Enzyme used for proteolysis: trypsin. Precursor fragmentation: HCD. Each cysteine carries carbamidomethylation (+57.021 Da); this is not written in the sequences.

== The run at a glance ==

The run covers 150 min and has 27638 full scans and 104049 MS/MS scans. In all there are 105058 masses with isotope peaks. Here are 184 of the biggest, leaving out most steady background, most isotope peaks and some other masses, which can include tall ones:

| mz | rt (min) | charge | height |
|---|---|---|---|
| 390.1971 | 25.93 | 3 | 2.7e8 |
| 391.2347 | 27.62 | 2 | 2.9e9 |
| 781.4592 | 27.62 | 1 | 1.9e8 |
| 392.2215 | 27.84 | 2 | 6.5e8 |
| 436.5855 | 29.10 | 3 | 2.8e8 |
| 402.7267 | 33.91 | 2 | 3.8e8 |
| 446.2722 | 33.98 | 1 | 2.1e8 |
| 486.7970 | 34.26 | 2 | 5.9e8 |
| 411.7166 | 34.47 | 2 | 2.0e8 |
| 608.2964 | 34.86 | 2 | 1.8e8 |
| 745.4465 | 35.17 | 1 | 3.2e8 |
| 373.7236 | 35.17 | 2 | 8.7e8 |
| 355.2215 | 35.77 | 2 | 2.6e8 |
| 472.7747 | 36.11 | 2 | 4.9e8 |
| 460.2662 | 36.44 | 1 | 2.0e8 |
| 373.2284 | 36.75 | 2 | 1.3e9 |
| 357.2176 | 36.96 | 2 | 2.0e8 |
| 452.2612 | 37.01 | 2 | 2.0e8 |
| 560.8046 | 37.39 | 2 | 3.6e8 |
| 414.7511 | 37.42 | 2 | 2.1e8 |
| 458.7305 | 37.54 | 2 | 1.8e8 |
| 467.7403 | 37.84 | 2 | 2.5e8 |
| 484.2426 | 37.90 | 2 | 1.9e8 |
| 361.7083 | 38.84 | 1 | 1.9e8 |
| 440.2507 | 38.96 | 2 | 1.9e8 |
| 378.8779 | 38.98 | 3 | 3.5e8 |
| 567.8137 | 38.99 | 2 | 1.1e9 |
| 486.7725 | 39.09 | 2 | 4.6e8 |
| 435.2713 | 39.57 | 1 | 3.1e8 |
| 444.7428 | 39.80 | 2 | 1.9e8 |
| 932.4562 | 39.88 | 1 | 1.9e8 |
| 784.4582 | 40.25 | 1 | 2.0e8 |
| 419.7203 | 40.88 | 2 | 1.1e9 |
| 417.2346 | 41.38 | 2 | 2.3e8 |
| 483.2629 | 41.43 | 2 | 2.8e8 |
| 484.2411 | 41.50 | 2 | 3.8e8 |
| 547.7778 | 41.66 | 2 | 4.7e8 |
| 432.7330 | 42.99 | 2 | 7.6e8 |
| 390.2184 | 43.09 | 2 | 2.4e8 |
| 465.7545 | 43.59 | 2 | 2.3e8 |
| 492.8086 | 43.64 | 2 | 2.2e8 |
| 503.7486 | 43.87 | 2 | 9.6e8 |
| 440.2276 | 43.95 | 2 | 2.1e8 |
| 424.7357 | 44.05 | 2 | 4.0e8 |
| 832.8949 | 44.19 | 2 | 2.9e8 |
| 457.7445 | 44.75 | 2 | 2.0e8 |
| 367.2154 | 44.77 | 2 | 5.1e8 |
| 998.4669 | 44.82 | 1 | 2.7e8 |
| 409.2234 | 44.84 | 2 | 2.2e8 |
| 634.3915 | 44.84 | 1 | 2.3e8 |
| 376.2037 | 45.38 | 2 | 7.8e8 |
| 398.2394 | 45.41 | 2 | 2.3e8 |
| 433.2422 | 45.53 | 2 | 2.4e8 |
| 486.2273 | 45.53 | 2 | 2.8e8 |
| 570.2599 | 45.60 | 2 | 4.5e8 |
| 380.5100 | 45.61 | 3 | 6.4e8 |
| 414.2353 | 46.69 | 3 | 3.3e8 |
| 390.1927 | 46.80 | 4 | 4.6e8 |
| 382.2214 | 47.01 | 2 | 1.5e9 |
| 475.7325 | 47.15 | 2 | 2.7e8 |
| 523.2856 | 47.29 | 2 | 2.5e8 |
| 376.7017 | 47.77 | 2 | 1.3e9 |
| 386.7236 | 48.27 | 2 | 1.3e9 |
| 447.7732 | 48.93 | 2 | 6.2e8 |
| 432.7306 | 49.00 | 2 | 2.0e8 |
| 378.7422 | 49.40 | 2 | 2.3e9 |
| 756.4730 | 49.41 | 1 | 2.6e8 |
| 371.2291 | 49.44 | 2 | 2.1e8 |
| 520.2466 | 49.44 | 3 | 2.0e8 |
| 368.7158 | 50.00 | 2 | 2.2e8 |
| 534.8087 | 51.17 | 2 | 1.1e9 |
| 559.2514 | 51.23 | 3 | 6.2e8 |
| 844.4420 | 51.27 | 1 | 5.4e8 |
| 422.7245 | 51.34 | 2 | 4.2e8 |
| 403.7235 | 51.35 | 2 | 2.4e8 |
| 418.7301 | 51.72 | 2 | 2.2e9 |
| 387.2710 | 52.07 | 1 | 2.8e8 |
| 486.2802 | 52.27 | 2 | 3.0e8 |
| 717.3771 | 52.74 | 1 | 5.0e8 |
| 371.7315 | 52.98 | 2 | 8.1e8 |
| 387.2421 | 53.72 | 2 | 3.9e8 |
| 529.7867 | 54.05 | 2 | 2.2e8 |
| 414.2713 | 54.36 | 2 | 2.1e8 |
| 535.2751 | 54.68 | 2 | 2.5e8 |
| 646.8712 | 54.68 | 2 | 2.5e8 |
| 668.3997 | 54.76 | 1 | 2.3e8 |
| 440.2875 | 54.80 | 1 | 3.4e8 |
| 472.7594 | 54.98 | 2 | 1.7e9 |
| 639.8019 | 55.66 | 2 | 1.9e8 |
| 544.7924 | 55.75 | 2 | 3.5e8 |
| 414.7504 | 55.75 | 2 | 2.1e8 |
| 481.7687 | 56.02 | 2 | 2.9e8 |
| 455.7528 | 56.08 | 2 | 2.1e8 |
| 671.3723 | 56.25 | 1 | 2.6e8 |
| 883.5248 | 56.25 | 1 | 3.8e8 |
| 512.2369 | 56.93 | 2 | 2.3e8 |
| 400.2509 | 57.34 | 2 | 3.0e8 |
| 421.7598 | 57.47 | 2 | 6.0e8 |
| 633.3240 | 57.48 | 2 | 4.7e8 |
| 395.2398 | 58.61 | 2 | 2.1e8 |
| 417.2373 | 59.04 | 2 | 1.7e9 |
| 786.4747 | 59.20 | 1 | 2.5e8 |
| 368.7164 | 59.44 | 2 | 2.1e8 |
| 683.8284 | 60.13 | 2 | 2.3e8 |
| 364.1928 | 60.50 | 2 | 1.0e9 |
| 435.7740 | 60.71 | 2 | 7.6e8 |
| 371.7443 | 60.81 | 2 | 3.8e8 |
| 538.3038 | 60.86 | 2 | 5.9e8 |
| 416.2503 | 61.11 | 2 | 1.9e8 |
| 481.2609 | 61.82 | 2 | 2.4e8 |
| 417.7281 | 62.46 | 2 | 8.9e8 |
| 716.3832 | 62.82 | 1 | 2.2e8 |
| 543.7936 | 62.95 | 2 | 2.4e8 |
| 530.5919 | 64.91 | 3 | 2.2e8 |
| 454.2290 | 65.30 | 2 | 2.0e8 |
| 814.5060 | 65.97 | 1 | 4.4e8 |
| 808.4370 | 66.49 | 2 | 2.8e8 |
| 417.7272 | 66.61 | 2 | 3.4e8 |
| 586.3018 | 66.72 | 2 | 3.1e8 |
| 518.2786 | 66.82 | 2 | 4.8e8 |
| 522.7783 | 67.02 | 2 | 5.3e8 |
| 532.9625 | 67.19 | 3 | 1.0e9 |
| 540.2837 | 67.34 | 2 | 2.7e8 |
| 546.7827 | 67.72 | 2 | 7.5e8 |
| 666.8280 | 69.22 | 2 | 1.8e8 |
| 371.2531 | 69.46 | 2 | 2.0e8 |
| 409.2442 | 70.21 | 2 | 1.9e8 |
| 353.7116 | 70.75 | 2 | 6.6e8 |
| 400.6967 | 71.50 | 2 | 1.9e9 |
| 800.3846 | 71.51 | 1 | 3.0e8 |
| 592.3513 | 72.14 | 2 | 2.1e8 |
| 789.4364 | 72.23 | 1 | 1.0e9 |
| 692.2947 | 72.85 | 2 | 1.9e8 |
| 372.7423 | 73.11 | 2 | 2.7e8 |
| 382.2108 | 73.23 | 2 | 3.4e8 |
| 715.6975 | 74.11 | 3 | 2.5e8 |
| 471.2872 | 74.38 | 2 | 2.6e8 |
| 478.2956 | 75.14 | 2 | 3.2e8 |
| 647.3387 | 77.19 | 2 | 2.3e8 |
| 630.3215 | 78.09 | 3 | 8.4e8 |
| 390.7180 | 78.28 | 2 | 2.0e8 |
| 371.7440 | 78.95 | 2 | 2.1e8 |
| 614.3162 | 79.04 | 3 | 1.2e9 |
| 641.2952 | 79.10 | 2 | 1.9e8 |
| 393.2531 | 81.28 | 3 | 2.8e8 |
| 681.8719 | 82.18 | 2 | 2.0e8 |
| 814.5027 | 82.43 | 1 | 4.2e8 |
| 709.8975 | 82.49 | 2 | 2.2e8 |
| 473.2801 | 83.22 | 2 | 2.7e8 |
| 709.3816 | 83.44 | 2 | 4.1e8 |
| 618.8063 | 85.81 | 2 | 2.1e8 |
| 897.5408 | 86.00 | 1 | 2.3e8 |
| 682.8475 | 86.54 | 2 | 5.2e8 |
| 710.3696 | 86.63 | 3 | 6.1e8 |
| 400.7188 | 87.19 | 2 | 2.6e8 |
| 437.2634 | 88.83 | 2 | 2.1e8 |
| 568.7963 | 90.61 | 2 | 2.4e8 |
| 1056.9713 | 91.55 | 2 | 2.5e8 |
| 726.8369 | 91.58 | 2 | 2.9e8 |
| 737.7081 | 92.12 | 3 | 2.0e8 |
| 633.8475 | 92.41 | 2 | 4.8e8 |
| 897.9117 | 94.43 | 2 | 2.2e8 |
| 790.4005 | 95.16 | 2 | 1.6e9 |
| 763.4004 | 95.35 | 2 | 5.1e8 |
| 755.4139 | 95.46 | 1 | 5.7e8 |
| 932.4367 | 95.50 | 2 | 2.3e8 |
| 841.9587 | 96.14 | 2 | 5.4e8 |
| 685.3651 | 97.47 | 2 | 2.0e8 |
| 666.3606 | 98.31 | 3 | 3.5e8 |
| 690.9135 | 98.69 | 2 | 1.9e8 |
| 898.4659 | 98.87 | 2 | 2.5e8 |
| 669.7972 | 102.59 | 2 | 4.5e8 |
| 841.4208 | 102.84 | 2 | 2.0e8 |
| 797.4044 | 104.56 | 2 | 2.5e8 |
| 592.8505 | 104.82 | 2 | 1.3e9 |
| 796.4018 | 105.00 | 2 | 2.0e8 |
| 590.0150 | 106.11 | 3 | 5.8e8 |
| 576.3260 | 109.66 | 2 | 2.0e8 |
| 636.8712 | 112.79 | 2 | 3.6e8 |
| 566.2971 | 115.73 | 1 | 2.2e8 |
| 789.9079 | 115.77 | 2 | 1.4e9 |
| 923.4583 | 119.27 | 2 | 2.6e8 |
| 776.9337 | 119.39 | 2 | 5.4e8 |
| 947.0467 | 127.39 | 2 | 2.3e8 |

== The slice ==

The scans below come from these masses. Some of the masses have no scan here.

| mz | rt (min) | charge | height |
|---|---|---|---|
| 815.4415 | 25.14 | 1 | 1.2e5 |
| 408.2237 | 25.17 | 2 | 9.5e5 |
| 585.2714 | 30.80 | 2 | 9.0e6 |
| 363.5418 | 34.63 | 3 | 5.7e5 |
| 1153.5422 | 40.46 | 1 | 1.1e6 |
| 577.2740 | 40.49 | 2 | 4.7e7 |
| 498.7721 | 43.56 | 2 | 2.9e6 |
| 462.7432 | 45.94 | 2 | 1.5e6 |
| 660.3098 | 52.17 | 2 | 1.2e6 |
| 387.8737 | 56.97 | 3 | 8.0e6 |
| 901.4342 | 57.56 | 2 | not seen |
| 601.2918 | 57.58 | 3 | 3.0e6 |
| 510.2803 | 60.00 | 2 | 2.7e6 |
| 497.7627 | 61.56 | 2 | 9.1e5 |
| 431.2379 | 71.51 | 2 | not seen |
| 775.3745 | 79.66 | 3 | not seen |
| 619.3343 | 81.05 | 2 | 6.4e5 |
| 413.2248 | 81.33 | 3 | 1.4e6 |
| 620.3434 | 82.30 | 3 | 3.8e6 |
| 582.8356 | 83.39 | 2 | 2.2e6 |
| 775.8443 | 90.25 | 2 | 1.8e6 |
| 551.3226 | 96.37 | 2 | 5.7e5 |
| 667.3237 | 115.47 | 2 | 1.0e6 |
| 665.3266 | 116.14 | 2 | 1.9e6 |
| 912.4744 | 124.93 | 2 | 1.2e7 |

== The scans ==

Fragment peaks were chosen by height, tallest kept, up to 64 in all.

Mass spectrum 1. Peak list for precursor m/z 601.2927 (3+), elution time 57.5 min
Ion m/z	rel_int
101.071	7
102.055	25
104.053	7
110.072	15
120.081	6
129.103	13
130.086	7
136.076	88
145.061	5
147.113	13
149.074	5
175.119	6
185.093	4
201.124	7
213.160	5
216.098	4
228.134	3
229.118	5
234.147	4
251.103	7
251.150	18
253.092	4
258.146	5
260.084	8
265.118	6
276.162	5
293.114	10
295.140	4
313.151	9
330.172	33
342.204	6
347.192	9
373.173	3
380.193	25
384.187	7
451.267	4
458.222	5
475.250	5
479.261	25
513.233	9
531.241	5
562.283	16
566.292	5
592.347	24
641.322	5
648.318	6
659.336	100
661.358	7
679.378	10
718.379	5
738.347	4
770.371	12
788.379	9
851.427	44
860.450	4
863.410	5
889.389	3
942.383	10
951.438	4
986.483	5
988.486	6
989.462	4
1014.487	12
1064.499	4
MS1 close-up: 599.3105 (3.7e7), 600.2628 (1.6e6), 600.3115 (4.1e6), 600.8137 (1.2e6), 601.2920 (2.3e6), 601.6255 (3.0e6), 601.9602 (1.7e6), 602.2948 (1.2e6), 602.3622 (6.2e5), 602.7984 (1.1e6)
Fragment ions: 101.071: Q immonium, 102.055: E immonium, 110.072: H immonium, 129.103: y1-H2O, 130.086: y1-NH3, 136.076: Y immonium, 145.061: int SG, 147.113: y1, 185.093: int PS, 201.124: int IS, 213.160: int VI, 216.098: int SQ, 229.118: int EV, 251.150: b2, 258.146: y2-H2O, 265.118: int YE-CO, 293.114: int YE, 295.140: int PSQ-H2O, 313.151: int PSQ, 330.172: y6^2+, 342.204: int EVI, 347.192: y3, 373.173: int ISGD, 380.193: b3, 384.187: int PSQA, 451.267: a4, 458.222: y4-NH3, 475.250: y4, 479.261: b4, 513.233: int PSQAE, 562.283: y5, 592.347: b5, 641.322: y6-H2O, 659.336: y6, 679.378: b6, 770.371: y7-H2O, 788.379: y7, 851.427: b8, 951.438: y8, 1014.487: b9
Peptide call: LHEVISGDYEPSQAEK (confident)

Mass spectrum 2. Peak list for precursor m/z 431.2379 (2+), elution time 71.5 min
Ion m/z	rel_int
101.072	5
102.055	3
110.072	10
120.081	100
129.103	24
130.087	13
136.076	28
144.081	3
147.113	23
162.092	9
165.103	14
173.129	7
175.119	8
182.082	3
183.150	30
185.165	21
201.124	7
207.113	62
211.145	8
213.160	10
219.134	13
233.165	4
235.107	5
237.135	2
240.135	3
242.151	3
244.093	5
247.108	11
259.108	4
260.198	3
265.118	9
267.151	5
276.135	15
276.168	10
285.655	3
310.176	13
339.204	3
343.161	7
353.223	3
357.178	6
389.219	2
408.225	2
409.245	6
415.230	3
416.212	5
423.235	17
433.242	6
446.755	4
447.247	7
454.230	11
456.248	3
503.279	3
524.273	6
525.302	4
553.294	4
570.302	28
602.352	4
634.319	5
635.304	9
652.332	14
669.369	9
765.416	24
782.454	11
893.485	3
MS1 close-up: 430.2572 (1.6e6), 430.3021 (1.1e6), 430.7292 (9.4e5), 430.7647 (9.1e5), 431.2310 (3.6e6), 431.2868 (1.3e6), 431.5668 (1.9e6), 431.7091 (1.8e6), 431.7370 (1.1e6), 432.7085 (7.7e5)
Fragment ions: 102.055: E immonium, 129.103: y1-H2O, 130.087: y1-NH3, 147.113: y1, 416.212: y4-H2O
Peptide call: KADLEGTK (doubtful) or SIQTDGIK (doubtful)
The evidence is split between these peptides.

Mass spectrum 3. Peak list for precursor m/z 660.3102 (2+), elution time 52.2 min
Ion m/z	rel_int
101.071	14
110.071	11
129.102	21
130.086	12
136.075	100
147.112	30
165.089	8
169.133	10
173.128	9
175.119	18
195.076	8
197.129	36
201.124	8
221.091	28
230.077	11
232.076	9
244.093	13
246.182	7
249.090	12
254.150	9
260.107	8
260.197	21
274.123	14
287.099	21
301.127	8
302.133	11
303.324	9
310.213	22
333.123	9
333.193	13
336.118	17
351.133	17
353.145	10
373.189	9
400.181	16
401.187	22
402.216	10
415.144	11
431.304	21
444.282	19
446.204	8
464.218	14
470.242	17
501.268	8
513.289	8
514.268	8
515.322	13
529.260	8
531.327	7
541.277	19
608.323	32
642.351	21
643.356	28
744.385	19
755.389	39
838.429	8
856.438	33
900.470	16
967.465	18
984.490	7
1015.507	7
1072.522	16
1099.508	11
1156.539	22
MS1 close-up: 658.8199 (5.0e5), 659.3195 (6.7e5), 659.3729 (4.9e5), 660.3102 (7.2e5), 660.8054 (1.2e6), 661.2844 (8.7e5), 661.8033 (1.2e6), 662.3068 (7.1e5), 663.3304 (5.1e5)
Fragment ions: 101.071: Q immonium, 129.102: y1-H2O, 130.086: y1-NH3, 136.075: Y immonium, 147.112: y1, 221.091: b2, 246.182: y2, 336.118: b3, 608.323: y6, 755.389: y7, 838.429: y8-H2O, 856.438: y8, 967.465: y9-NH3, 984.490: y9, 1099.508: y10, 1156.539: y11
Peptide call: YGDQTFSSSTVK (confident)

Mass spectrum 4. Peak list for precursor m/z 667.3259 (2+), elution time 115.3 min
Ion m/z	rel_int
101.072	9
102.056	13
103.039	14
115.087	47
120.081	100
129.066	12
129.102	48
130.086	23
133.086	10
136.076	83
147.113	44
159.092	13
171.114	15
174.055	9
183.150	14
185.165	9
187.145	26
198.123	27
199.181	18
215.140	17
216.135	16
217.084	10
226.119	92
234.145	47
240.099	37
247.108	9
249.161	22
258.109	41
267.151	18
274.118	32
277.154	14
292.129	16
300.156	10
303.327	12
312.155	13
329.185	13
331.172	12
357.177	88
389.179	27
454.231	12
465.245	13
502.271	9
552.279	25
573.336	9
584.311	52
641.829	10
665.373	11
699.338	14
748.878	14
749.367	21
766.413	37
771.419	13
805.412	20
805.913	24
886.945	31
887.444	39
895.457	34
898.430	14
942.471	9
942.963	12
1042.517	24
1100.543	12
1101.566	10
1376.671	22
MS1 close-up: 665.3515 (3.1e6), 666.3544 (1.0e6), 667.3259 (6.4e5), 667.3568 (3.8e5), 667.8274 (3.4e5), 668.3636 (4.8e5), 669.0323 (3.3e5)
Fragment ions: 102.056: E immonium, 120.081: F immonium, 129.102: y1-H2O, 130.086: y1-NH3, 147.113: y1, 159.092: W immonium, 274.118: b3-H2O, 292.129: b3, 465.245: y4, 552.279: y5, 665.373: y6, 766.413: y7, 895.457: y8, 1042.517: y9
Peptide call: GSFFETLSGW(kyn)AK (fairly confident)

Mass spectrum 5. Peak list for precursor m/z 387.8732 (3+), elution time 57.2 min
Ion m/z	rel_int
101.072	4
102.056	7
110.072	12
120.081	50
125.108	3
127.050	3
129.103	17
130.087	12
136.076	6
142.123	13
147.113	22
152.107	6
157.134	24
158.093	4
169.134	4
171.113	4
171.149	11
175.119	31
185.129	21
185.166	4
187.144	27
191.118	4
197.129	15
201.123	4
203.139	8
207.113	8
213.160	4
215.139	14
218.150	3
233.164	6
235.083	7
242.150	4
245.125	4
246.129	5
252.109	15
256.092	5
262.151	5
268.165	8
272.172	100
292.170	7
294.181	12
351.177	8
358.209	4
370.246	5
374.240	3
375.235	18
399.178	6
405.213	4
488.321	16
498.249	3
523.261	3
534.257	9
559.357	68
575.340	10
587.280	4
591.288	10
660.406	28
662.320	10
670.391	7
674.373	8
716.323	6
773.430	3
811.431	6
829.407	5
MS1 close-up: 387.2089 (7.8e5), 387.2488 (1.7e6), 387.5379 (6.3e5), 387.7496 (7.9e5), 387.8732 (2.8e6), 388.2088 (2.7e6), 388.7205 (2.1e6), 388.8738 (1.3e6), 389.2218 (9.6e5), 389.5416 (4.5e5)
Fragment ions: 101.072: Q immonium, 102.056: E immonium, 110.072: H immonium, 120.081: F immonium, 129.103: y1-H2O, 130.087: y1-NH3, 147.113: y1, 294.181: y2, 351.177: b3, 405.213: y3-H2O, 498.249: b4, 523.261: y8-NH3^2+, 534.257: y4-NH3, 811.431: y6
Peptide call: VNHFIQEFK (leaning)

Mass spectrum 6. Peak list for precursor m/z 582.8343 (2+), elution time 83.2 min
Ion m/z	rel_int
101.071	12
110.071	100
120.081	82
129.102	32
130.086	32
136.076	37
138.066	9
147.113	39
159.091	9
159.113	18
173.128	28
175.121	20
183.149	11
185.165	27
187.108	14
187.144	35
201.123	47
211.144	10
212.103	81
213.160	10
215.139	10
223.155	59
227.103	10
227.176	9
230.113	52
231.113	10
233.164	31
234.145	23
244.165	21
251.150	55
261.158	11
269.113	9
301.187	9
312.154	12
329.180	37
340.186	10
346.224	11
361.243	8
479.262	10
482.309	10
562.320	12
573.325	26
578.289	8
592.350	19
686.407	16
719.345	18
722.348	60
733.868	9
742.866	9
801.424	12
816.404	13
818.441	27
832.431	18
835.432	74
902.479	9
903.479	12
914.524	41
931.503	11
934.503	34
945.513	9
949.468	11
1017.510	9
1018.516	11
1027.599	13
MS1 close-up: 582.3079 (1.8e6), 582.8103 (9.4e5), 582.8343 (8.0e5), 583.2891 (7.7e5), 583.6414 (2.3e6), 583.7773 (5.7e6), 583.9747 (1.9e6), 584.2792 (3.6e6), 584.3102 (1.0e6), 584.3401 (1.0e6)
Fragment ions: 110.071: H immonium, 129.102: y1-H2O, 130.086: y1-NH3, 147.113: y1, 223.155: a2, 234.145: y2, 251.150: b2, 340.186: int LPE, 346.224: b3-H2O, 479.262: b4, 573.325: y5, 592.350: b5, 686.407: y6, 818.441: b7, 914.524: y8, 1027.599: y9
Peptide call: HLLDLPEISK (confident)

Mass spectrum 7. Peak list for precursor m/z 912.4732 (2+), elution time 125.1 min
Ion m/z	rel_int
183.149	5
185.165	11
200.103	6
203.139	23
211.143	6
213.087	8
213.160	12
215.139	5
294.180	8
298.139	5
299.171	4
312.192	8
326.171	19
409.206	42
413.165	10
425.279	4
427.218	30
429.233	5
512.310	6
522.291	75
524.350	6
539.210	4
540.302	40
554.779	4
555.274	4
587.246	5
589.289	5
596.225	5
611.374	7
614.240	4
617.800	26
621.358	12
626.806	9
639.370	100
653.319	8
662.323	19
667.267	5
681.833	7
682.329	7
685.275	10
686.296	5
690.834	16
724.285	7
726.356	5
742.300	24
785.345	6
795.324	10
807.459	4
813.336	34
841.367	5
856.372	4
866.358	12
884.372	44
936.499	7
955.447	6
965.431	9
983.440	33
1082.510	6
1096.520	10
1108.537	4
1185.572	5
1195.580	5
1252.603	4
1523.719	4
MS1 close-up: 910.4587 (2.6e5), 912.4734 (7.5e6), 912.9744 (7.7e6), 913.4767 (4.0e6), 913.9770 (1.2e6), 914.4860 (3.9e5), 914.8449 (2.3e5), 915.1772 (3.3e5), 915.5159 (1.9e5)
Fragment ions: 183.149: int PI-CO, 185.165: int IV-CO, 200.103: int AGA, 203.139: y2, 211.143: int PI, 213.087: b2, 213.160: int IV, 215.139: int IT, 294.180: int PIT-H2O, 298.139: int PAE, 299.171: int GAAV, 312.192: int PIT, 326.171: b3, 409.206: b4-H2O, 413.165: int PAED, 427.218: b4, 512.310: a5, 522.291: b5-H2O, 540.302: b5, 611.374: a6, 621.358: b6-H2O, 639.370: b6, 807.459: b8, 936.499: b9, 1185.572: y14, 1195.580: b12, 1252.603: b13
Peptide call: DPITIVPAEDGSGAGAAVIA (confident)

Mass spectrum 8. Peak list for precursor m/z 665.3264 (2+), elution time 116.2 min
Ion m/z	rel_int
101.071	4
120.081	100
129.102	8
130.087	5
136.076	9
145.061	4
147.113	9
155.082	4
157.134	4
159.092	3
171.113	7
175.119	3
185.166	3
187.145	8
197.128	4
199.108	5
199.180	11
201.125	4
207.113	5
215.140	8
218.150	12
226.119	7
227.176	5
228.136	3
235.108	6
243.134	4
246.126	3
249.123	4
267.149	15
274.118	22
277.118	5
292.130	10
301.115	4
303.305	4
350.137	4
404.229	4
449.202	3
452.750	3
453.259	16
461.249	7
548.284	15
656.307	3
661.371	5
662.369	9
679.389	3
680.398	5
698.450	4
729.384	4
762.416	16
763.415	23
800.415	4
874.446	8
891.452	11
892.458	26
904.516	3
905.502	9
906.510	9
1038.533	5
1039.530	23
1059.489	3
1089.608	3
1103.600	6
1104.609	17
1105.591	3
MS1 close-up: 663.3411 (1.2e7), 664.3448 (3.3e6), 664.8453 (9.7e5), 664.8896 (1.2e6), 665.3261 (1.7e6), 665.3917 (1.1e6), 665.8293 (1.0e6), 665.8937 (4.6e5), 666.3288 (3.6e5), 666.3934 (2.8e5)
Compared with scan 4, this peptide measures about 4.00 Da lighter. The peaks in common include that scan's b3 and y1. Moved by the same mass: that scan's y4 to 461.249, y5 to 548.284, y6 to 661.371, y7 to 762.416, y8 to 891.452.
Fragment ions: 120.081: F immonium, 129.102: y1-H2O, 130.087: y1-NH3, 145.061: b2, 147.113: y1, 159.092: W immonium, 187.145: int TL-CO, 197.128: int TL-H2O, 201.125: y2-NH3, 207.113: int SF-CO, 215.140: int TL, 218.150: y2, 235.108: int SF, 249.123: int FE-CO, 274.118: b3-H2O, 277.118: int FE, 292.130: b3, 404.229: y3, 461.249: y4, 548.284: y5, 661.371: y6, 762.416: y7, 891.452: y8, 1038.533: y9
Peptide call: GSFFETLSGWAK (confident)

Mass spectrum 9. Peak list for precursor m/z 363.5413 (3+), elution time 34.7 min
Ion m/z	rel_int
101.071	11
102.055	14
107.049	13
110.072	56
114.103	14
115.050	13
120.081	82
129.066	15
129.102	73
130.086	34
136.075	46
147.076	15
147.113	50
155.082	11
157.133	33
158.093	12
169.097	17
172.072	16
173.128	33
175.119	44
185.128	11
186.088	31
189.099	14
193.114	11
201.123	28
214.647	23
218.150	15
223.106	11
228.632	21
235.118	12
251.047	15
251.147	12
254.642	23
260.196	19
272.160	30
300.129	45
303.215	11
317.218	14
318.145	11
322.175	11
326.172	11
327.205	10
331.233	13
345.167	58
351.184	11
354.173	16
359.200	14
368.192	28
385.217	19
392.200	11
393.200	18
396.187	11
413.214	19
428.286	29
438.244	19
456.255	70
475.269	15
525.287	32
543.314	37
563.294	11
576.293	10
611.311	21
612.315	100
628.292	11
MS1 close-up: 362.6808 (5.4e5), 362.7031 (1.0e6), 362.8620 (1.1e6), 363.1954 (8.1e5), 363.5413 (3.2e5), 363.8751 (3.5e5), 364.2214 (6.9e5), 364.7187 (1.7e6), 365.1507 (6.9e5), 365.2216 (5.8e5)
Fragment ions: 129.102: y1-H2O, 130.086: y1-NH3, 136.075: Y immonium, 147.113: y1, 214.647: y4^2+, 260.196: y2, 331.233: y3, 428.286: y4
Peptide call: KPGYTNPALK (fairly confident)

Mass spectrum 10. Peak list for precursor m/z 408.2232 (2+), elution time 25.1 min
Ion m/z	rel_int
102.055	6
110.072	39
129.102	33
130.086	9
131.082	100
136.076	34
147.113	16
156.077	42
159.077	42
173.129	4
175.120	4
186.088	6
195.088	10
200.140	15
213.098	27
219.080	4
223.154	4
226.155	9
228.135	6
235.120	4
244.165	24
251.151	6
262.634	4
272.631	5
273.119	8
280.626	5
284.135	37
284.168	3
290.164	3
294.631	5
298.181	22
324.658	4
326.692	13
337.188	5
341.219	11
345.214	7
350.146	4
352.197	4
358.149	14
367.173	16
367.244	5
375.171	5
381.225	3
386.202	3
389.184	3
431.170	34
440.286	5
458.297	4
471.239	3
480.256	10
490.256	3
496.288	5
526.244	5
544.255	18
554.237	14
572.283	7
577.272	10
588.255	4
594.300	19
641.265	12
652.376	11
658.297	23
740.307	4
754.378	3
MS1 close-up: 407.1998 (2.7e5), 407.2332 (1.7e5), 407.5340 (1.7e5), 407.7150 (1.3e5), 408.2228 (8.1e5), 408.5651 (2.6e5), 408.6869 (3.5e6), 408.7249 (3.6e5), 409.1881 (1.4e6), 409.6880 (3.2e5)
Fragment ions: 110.072: H immonium, 129.102: y1-H2O, 130.086: y1-NH3, 136.076: Y immonium, 147.113: y1, 226.155: y2-H2O, 244.165: y2, 298.181: y5^2+, 326.692: y6^2+, 345.214: y3, 352.197: int HLT, 358.149: b3, 440.286: y4-H2O, 458.297: y4, 471.239: b4, 572.283: b5, 652.376: y6
Peptide call: YGHLTPK (confident)

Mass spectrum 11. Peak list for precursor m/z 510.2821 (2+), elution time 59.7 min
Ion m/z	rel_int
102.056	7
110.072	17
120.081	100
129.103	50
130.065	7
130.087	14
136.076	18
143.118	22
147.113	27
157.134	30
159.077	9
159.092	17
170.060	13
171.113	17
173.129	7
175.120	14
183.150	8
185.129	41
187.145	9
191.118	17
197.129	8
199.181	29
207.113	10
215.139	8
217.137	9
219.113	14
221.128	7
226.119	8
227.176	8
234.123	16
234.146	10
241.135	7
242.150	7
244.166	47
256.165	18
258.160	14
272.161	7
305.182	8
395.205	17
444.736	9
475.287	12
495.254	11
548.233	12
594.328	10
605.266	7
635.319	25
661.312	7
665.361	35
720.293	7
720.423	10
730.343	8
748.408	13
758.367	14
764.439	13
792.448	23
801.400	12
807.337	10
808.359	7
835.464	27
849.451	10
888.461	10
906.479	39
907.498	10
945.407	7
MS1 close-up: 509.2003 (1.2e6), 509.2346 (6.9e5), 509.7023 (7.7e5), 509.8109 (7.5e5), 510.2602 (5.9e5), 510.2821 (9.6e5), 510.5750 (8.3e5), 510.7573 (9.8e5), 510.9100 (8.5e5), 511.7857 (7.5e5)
Fragment ions: 129.103: y1-H2O, 130.087: y1-NH3, 143.118: a2, 147.113: y1, 171.113: b2, 234.146: y2, 242.150: int GIA, 244.166: a3, 272.161: b3, 305.182: y3, 444.736: y9-H2O^2+, 475.287: y5, 635.319: y6, 748.408: y7, 849.451: y8, 888.461: y9-H2O, 906.479: y9
Peptide call: IGTLCGIASK (confident)

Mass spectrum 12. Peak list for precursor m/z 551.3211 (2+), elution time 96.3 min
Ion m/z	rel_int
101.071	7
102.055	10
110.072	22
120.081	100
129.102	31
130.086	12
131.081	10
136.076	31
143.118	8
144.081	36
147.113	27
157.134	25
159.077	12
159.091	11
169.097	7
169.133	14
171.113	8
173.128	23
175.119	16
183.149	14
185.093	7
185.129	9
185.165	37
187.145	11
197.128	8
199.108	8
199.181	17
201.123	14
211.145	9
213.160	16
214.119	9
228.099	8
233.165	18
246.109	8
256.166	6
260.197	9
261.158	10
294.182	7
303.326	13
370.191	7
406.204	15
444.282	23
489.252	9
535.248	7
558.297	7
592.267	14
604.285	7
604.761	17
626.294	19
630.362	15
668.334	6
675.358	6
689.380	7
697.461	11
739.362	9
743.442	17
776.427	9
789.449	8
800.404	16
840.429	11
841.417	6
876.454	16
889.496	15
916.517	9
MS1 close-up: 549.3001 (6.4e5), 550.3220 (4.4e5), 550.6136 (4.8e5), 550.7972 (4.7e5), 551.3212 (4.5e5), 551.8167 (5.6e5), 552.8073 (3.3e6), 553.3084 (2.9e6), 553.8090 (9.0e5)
Fragment ions: 129.102: y1-H2O, 130.086: y1-NH3, 131.081: a2, 147.113: y1, 159.077: b2, 159.091: W immonium, 228.099: b3-H2O, 246.109: b3, 260.197: y2, 444.282: y4, 630.362: y5, 743.442: y6
Peptide call: SASIIWPSLK (fairly confident)

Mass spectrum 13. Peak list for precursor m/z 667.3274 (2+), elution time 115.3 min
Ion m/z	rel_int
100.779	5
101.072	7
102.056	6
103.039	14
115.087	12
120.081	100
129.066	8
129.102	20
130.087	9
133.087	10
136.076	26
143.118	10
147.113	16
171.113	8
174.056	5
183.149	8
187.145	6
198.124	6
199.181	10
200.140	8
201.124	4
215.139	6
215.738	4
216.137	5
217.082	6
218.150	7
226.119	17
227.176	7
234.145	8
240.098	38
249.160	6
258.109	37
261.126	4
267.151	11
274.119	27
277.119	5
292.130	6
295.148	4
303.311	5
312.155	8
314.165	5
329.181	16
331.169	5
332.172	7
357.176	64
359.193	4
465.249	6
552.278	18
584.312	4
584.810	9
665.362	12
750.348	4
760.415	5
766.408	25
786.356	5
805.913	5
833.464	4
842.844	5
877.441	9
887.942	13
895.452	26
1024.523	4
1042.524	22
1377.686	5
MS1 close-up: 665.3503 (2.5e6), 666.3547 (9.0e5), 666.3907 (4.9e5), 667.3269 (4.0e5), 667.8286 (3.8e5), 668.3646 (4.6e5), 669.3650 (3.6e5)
Same precursor as scan 4 and at about the same time. The peaks in common include that scan's b3, y1, y4, y5, y6, y7, y8 and y9.
Fragment ions: 102.056: E immonium, 120.081: F immonium, 129.102: y1-H2O, 130.087: y1-NH3, 147.113: y1, 200.140: y2-H2O, 201.124: y2-NH3, 218.150: y2, 274.119: b3-H2O, 292.130: b3, 359.193: int TLSG, 465.249: y4, 552.278: y5, 665.362: y6, 766.408: y7, 877.441: y8-H2O, 895.452: y8, 1042.524: y9
Peptide call: GSFFETLSGW(kyn)AK (fairly confident)

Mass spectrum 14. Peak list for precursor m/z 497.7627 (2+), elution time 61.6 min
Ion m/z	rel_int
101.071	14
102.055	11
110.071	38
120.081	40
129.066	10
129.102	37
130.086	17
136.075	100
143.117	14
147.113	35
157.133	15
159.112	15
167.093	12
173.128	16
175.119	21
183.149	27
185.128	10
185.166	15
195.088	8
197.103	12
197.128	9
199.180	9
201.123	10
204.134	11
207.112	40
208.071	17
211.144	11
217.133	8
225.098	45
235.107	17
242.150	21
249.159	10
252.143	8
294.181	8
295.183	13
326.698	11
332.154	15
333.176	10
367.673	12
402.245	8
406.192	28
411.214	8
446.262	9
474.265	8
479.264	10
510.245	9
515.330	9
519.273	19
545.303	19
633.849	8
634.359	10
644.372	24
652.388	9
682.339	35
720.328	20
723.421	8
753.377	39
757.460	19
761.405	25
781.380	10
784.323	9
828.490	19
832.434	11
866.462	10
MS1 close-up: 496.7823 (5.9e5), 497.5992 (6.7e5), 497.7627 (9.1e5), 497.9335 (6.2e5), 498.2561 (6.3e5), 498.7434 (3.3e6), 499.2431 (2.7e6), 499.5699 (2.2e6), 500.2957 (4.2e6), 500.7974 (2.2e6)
Fragment ions: 101.071: a2, 129.066: b2, 129.102: y1-H2O, 130.086: y1-NH3, 136.075: Y immonium, 147.113: y1, 242.150: b3, 406.192: y4, 519.273: y5, 682.339: y6, 753.377: y7, 866.462: y8
Peptide call: GALAYIGSDK (confident)

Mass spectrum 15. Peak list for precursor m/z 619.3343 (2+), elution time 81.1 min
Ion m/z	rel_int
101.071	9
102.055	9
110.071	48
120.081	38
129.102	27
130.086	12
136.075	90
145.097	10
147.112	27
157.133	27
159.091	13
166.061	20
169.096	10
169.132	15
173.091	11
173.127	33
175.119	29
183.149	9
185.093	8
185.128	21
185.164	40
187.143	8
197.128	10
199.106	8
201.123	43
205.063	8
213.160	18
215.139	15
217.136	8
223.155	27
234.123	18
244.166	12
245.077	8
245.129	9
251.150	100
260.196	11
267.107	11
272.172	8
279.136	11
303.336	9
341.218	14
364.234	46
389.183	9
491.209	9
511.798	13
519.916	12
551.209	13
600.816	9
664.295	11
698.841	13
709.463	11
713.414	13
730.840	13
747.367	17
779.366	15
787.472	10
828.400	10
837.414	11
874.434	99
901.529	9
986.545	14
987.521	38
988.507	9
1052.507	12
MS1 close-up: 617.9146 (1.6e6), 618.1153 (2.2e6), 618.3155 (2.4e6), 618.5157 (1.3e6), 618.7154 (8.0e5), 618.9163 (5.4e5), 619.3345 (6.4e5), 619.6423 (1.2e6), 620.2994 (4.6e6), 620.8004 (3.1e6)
Fragment ions: 102.055: E immonium, 110.071: H immonium, 129.102: y1-H2O, 130.086: y1-NH3, 147.112: y1, 223.155: a2, 251.150: b2, 364.234: b3, 551.209: y4, 664.295: y5, 874.434: y7, 987.521: y8
Peptide call: LHLPLLCEDK (confident)

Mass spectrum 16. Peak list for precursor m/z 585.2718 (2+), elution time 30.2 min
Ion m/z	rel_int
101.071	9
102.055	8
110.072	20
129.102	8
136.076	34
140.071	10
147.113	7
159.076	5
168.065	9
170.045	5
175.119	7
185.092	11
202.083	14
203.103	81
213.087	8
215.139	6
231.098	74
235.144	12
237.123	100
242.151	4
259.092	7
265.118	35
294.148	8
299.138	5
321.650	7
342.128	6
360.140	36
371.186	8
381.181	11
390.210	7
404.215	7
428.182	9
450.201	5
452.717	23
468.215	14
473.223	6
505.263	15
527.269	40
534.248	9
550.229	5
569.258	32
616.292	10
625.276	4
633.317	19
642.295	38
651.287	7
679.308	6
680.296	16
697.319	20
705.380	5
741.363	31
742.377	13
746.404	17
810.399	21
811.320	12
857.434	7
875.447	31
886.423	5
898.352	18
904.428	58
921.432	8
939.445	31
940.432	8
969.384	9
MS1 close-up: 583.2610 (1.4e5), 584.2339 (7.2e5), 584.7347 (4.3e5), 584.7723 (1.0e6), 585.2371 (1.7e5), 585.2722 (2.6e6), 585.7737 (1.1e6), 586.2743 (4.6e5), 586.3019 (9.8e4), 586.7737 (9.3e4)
Fragment ions: 101.071: Q immonium, 102.055: E immonium, 129.102: y1-H2O, 147.113: y1, 203.103: a2, 213.087: b2-H2O, 231.098: b2, 294.148: y2, 342.128: b3-H2O, 360.140: b3, 381.181: y3, 404.215: y4-CH4SO, 450.201: y4-H2O, 468.215: y4, 473.223: b4, 505.263: y5-CH4SO, 569.258: y5, 633.317: y6-CH4SO, 679.308: y6-H2O, 680.296: y6-NH3, 697.319: y6, 746.404: y7-CH4SO, 810.399: y7, 875.447: y8-CH4SO, 921.432: y8-H2O, 939.445: y8
Peptide call: TEELQTSSM(ox)K (confident)

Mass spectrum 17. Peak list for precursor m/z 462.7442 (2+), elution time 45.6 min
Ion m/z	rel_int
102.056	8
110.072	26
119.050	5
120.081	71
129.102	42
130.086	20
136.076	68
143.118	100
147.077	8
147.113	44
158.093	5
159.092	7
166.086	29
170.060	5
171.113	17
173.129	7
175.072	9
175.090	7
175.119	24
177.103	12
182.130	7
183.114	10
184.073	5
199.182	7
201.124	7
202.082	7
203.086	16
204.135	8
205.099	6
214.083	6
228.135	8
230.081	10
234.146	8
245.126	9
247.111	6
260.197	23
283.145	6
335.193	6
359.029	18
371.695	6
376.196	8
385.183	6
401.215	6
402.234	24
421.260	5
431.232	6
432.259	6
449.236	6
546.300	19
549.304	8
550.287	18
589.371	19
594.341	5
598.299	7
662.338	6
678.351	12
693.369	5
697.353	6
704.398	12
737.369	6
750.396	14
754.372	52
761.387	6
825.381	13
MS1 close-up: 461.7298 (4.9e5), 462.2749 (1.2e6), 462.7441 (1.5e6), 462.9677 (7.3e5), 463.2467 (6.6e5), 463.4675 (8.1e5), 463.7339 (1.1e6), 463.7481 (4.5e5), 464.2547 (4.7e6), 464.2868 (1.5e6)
Fragment ions: 120.081: F immonium, 129.102: y1-H2O, 130.086: y1-NH3, 143.118: a2, 147.113: y1, 171.113: b2, 228.135: b3, 234.146: y2, 335.193: y3, 449.236: y4, 550.287: y5, 697.353: y6, 754.372: y7
Peptide call: GIGFTNTSK (confident)

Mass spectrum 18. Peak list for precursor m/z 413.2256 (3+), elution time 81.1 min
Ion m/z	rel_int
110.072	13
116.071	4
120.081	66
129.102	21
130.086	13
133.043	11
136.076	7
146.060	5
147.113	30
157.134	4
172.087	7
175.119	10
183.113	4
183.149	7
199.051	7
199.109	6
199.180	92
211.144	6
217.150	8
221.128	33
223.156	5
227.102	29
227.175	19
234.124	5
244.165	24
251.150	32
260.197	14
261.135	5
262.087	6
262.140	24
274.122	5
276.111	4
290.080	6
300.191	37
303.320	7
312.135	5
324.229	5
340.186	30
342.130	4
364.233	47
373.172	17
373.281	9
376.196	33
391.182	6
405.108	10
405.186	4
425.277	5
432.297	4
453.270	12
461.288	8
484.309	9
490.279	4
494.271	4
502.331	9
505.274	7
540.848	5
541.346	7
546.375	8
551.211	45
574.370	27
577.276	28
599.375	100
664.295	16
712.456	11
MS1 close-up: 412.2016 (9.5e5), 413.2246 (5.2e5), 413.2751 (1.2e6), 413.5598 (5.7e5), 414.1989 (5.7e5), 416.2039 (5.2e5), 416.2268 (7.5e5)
Same neutral mass as scan 15, in a different charge state and at about the same time. Recurring here: scan 15's b2, b3, y1, y4 and y5.
Fragment ions: 110.072: H immonium, 129.102: y1-H2O, 130.086: y1-NH3, 133.043: C(cam) immonium, 147.113: y1, 223.156: a2, 251.150: b2, 262.140: y2, 276.111: y4^2+, 324.229: int LPL, 364.233: b3, 373.172: y3-H2O, 391.182: y3, 405.108: int CED, 461.288: b4, 546.375: a5, 551.211: y4, 574.370: b5, 664.295: y5
Peptide call: LHLPLLCEDK (confident)

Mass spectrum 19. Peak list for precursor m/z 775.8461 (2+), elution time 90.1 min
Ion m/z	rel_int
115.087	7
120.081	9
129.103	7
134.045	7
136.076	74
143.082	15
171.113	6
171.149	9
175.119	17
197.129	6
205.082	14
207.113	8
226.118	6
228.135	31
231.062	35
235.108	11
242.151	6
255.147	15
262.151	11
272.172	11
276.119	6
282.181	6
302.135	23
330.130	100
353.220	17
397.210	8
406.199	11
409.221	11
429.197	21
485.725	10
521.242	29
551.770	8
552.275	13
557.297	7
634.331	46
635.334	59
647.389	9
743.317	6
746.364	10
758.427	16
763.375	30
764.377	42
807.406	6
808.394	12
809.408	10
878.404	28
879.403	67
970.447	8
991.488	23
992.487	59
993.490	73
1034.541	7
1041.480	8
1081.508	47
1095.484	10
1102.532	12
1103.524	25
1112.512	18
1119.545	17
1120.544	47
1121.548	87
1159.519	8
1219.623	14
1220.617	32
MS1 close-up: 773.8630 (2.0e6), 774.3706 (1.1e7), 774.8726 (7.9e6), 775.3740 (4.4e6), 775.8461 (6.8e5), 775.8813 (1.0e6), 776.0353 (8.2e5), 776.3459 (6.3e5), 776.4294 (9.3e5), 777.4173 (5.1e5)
Fragment ions: 134.045: y1, 136.076: Y immonium, 205.082: y2, 276.119: y3, 743.317: b7, 808.394: y8, 970.447: b9, 1041.480: b10, 1095.484: b11-NH3, 1112.512: b11
Peptide call: WAGNANELNAAYAAD (fairly confident)

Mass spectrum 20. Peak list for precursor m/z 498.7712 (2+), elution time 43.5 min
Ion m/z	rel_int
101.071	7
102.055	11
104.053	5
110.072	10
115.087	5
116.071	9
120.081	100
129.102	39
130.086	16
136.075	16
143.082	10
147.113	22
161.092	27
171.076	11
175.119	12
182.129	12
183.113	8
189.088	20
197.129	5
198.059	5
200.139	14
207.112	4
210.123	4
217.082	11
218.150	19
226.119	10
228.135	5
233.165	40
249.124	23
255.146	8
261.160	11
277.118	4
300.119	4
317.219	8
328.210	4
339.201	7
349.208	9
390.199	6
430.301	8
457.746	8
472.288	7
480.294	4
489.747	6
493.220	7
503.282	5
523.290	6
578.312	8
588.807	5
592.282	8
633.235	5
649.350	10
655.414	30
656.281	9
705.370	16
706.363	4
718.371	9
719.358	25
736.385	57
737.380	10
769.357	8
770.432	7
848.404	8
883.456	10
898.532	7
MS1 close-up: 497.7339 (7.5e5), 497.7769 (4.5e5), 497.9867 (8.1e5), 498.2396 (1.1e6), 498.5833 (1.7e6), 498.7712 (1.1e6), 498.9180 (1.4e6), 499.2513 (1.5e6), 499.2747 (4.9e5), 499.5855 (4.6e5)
Fragment ions: 101.071: Q immonium, 120.081: F immonium, 129.102: y1-H2O, 130.086: y1-NH3, 147.113: y1, 233.165: a2, 261.160: b2, 349.208: y3, 578.312: y5, 649.350: y6, 718.371: y7-H2O, 719.358: y7-NH3, 736.385: y7, 883.456: y8
Peptide call: LFSATQTTK (confident)

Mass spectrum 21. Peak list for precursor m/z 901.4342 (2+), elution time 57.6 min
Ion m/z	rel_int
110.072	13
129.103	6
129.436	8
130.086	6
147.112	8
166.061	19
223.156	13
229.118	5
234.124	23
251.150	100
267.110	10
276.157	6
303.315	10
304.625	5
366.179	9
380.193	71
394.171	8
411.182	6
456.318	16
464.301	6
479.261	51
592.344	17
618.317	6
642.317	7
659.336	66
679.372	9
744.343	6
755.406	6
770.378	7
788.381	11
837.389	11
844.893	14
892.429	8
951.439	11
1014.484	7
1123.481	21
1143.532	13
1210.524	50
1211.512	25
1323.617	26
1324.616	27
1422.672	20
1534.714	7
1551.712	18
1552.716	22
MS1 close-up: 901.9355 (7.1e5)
Same neutral mass as scan 1, at another charge and at about the same time. Recurring here: scan 1's b4, b5, b6, b9, y1, y6, y7 and y8.
Fragment ions: 110.072: H immonium, 129.103: y1-H2O, 130.086: y1-NH3, 147.112: y1, 223.156: a2, 229.118: int EV, 251.150: b2, 267.110: int HE, 276.157: y2, 366.179: int HEV, 380.193: b3, 479.261: b4, 592.344: b5, 642.317: y6-NH3, 659.336: y6, 679.372: b6, 788.381: y7, 844.893: y15^2+, 892.429: precursor-H2O^2+, 951.439: y8, 1014.484: b9, 1123.481: y10, 1143.532: b10, 1210.524: y11, 1323.617: y12, 1324.616: y12 isotope, 1422.672: y13, 1551.712: y14, 1552.716: y14 isotope
Peptide call: LHEVISGDYEPSQAEK (confident)

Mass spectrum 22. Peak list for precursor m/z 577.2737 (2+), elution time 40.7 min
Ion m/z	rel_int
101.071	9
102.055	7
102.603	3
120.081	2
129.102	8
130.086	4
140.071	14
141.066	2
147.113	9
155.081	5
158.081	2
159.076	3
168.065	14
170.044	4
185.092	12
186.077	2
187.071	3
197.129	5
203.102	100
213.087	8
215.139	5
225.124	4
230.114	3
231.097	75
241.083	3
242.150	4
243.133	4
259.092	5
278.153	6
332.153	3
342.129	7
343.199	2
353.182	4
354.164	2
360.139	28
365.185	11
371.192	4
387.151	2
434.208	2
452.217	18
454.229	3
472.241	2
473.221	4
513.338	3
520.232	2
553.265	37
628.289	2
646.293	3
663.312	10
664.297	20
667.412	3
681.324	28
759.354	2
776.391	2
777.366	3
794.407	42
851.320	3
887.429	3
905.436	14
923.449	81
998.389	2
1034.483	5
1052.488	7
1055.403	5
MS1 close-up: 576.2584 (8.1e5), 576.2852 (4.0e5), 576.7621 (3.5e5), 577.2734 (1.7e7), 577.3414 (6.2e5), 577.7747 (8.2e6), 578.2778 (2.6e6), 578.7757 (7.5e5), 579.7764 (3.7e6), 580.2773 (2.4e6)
Compared with scan 16, the neutral mass is about 16.00 Da lighter. The peaks in common include scan 16's b2, b3, b4 and y1. Moved by the same mass: scan 16's y2 to 278.153, y3 to 365.185, y4 to 452.217, y5 to 553.265, y6 to 681.324.
Fragment ions: 101.071: Q immonium, 102.055: E immonium, 129.102: y1-H2O, 130.086: y1-NH3, 147.113: y1, 203.102: a2, 213.087: b2-H2O, 215.139: int EL-CO, 225.124: int EL-H2O, 230.114: int QT, 231.097: b2, 241.083: int EE-H2O, 242.150: int LQ, 243.133: int EL, 259.092: int EE, 278.153: y2, 342.129: b3-H2O, 343.199: int LQT, 353.182: int ELQ-H2O, 360.139: b3, 365.185: y3, 371.192: int ELQ, 434.208: y4-H2O, 452.217: y4, 472.241: int ELQT, 473.221: b4, 553.265: y5, 663.312: y6-H2O, 664.297: y6-NH3, 681.324: y6, 776.391: y7-H2O, 794.407: y7, 905.436: y8-H2O, 923.449: y8, 1034.483: y9-H2O, 1052.488: y9
Peptide call: TEELQTSSMK (confident)

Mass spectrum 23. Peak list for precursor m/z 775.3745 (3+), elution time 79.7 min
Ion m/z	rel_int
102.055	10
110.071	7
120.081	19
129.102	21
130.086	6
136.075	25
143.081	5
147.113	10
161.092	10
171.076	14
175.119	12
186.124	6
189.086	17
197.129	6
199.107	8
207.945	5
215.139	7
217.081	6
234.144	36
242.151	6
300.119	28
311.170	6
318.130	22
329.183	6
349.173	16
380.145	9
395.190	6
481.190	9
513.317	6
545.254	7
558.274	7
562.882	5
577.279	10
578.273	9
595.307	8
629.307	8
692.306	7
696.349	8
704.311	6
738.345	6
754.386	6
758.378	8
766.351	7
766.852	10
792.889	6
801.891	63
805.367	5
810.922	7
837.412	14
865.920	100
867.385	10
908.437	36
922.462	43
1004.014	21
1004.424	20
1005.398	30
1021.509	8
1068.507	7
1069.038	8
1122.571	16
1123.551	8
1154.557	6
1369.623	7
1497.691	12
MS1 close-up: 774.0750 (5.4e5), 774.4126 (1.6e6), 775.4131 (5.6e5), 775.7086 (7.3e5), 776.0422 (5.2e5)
Fragment ions: 102.055: E immonium, 129.102: y1-H2O, 130.086: y1-NH3, 136.075: Y immonium, 147.113: y1, 161.092: a2, 171.076: b2-H2O, 189.086: b2, 197.129: int TI-H2O, 199.107: int PT, 215.139: int TI, 217.081: int SE, 234.144: y2, 242.151: int LGA, 300.119: b3-H2O, 318.130: b3, 349.173: y3, 380.145: int SEY, 481.190: b4, 577.279: y5, 692.306: y6, 704.311: b7-H2O, 758.378: b14-H2O^2+, 792.889: y14-H2O^2+, 801.891: y14^2+, 837.412: y15^2+, 865.920: y16^2+, 922.462: y17^2+, 1068.507: y19^2+
Peptide call: TSEYLGAPSCRPTIVDEVDSK (confident)

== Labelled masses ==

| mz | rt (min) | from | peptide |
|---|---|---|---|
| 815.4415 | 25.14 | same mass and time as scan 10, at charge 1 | YGHLTPK |
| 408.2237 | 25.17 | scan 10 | YGHLTPK |
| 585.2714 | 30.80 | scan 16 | TEELQTSSM(ox)K |
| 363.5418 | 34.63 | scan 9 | KPGYTNPALK |
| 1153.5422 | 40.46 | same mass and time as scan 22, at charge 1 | TEELQTSSMK |
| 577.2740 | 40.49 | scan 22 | TEELQTSSMK |
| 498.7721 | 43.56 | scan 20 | LFSATQTTK |
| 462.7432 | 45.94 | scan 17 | GIGFTNTSK |
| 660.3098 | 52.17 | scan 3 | YGDQTFSSSTVK |
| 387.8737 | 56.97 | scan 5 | VNHFIQEFK (uncertain) |
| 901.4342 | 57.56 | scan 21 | LHEVISGDYEPSQAEK |
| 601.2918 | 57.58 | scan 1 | LHEVISGDYEPSQAEK |
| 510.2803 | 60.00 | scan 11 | IGTLCGIASK |
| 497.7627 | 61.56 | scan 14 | GALAYIGSDK |
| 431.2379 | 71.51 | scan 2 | KADLEGTK (only a guess) |
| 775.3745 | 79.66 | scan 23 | TSEYLGAPSCRPTIVDEVDSK |
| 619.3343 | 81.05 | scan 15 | LHLPLLCEDK |
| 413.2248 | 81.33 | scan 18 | LHLPLLCEDK |
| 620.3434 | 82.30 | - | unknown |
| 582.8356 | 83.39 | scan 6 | HLLDLPEISK |
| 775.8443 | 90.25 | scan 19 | WAGNANELNAAYAAD |
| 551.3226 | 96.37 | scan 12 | SASIIWPSLK |
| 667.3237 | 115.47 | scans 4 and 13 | GSFFETLSGW(kyn)AK |
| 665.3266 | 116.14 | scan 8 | GSFFETLSGWAK |
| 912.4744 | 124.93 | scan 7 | DPITIVPAEDGSGAGAAVIA |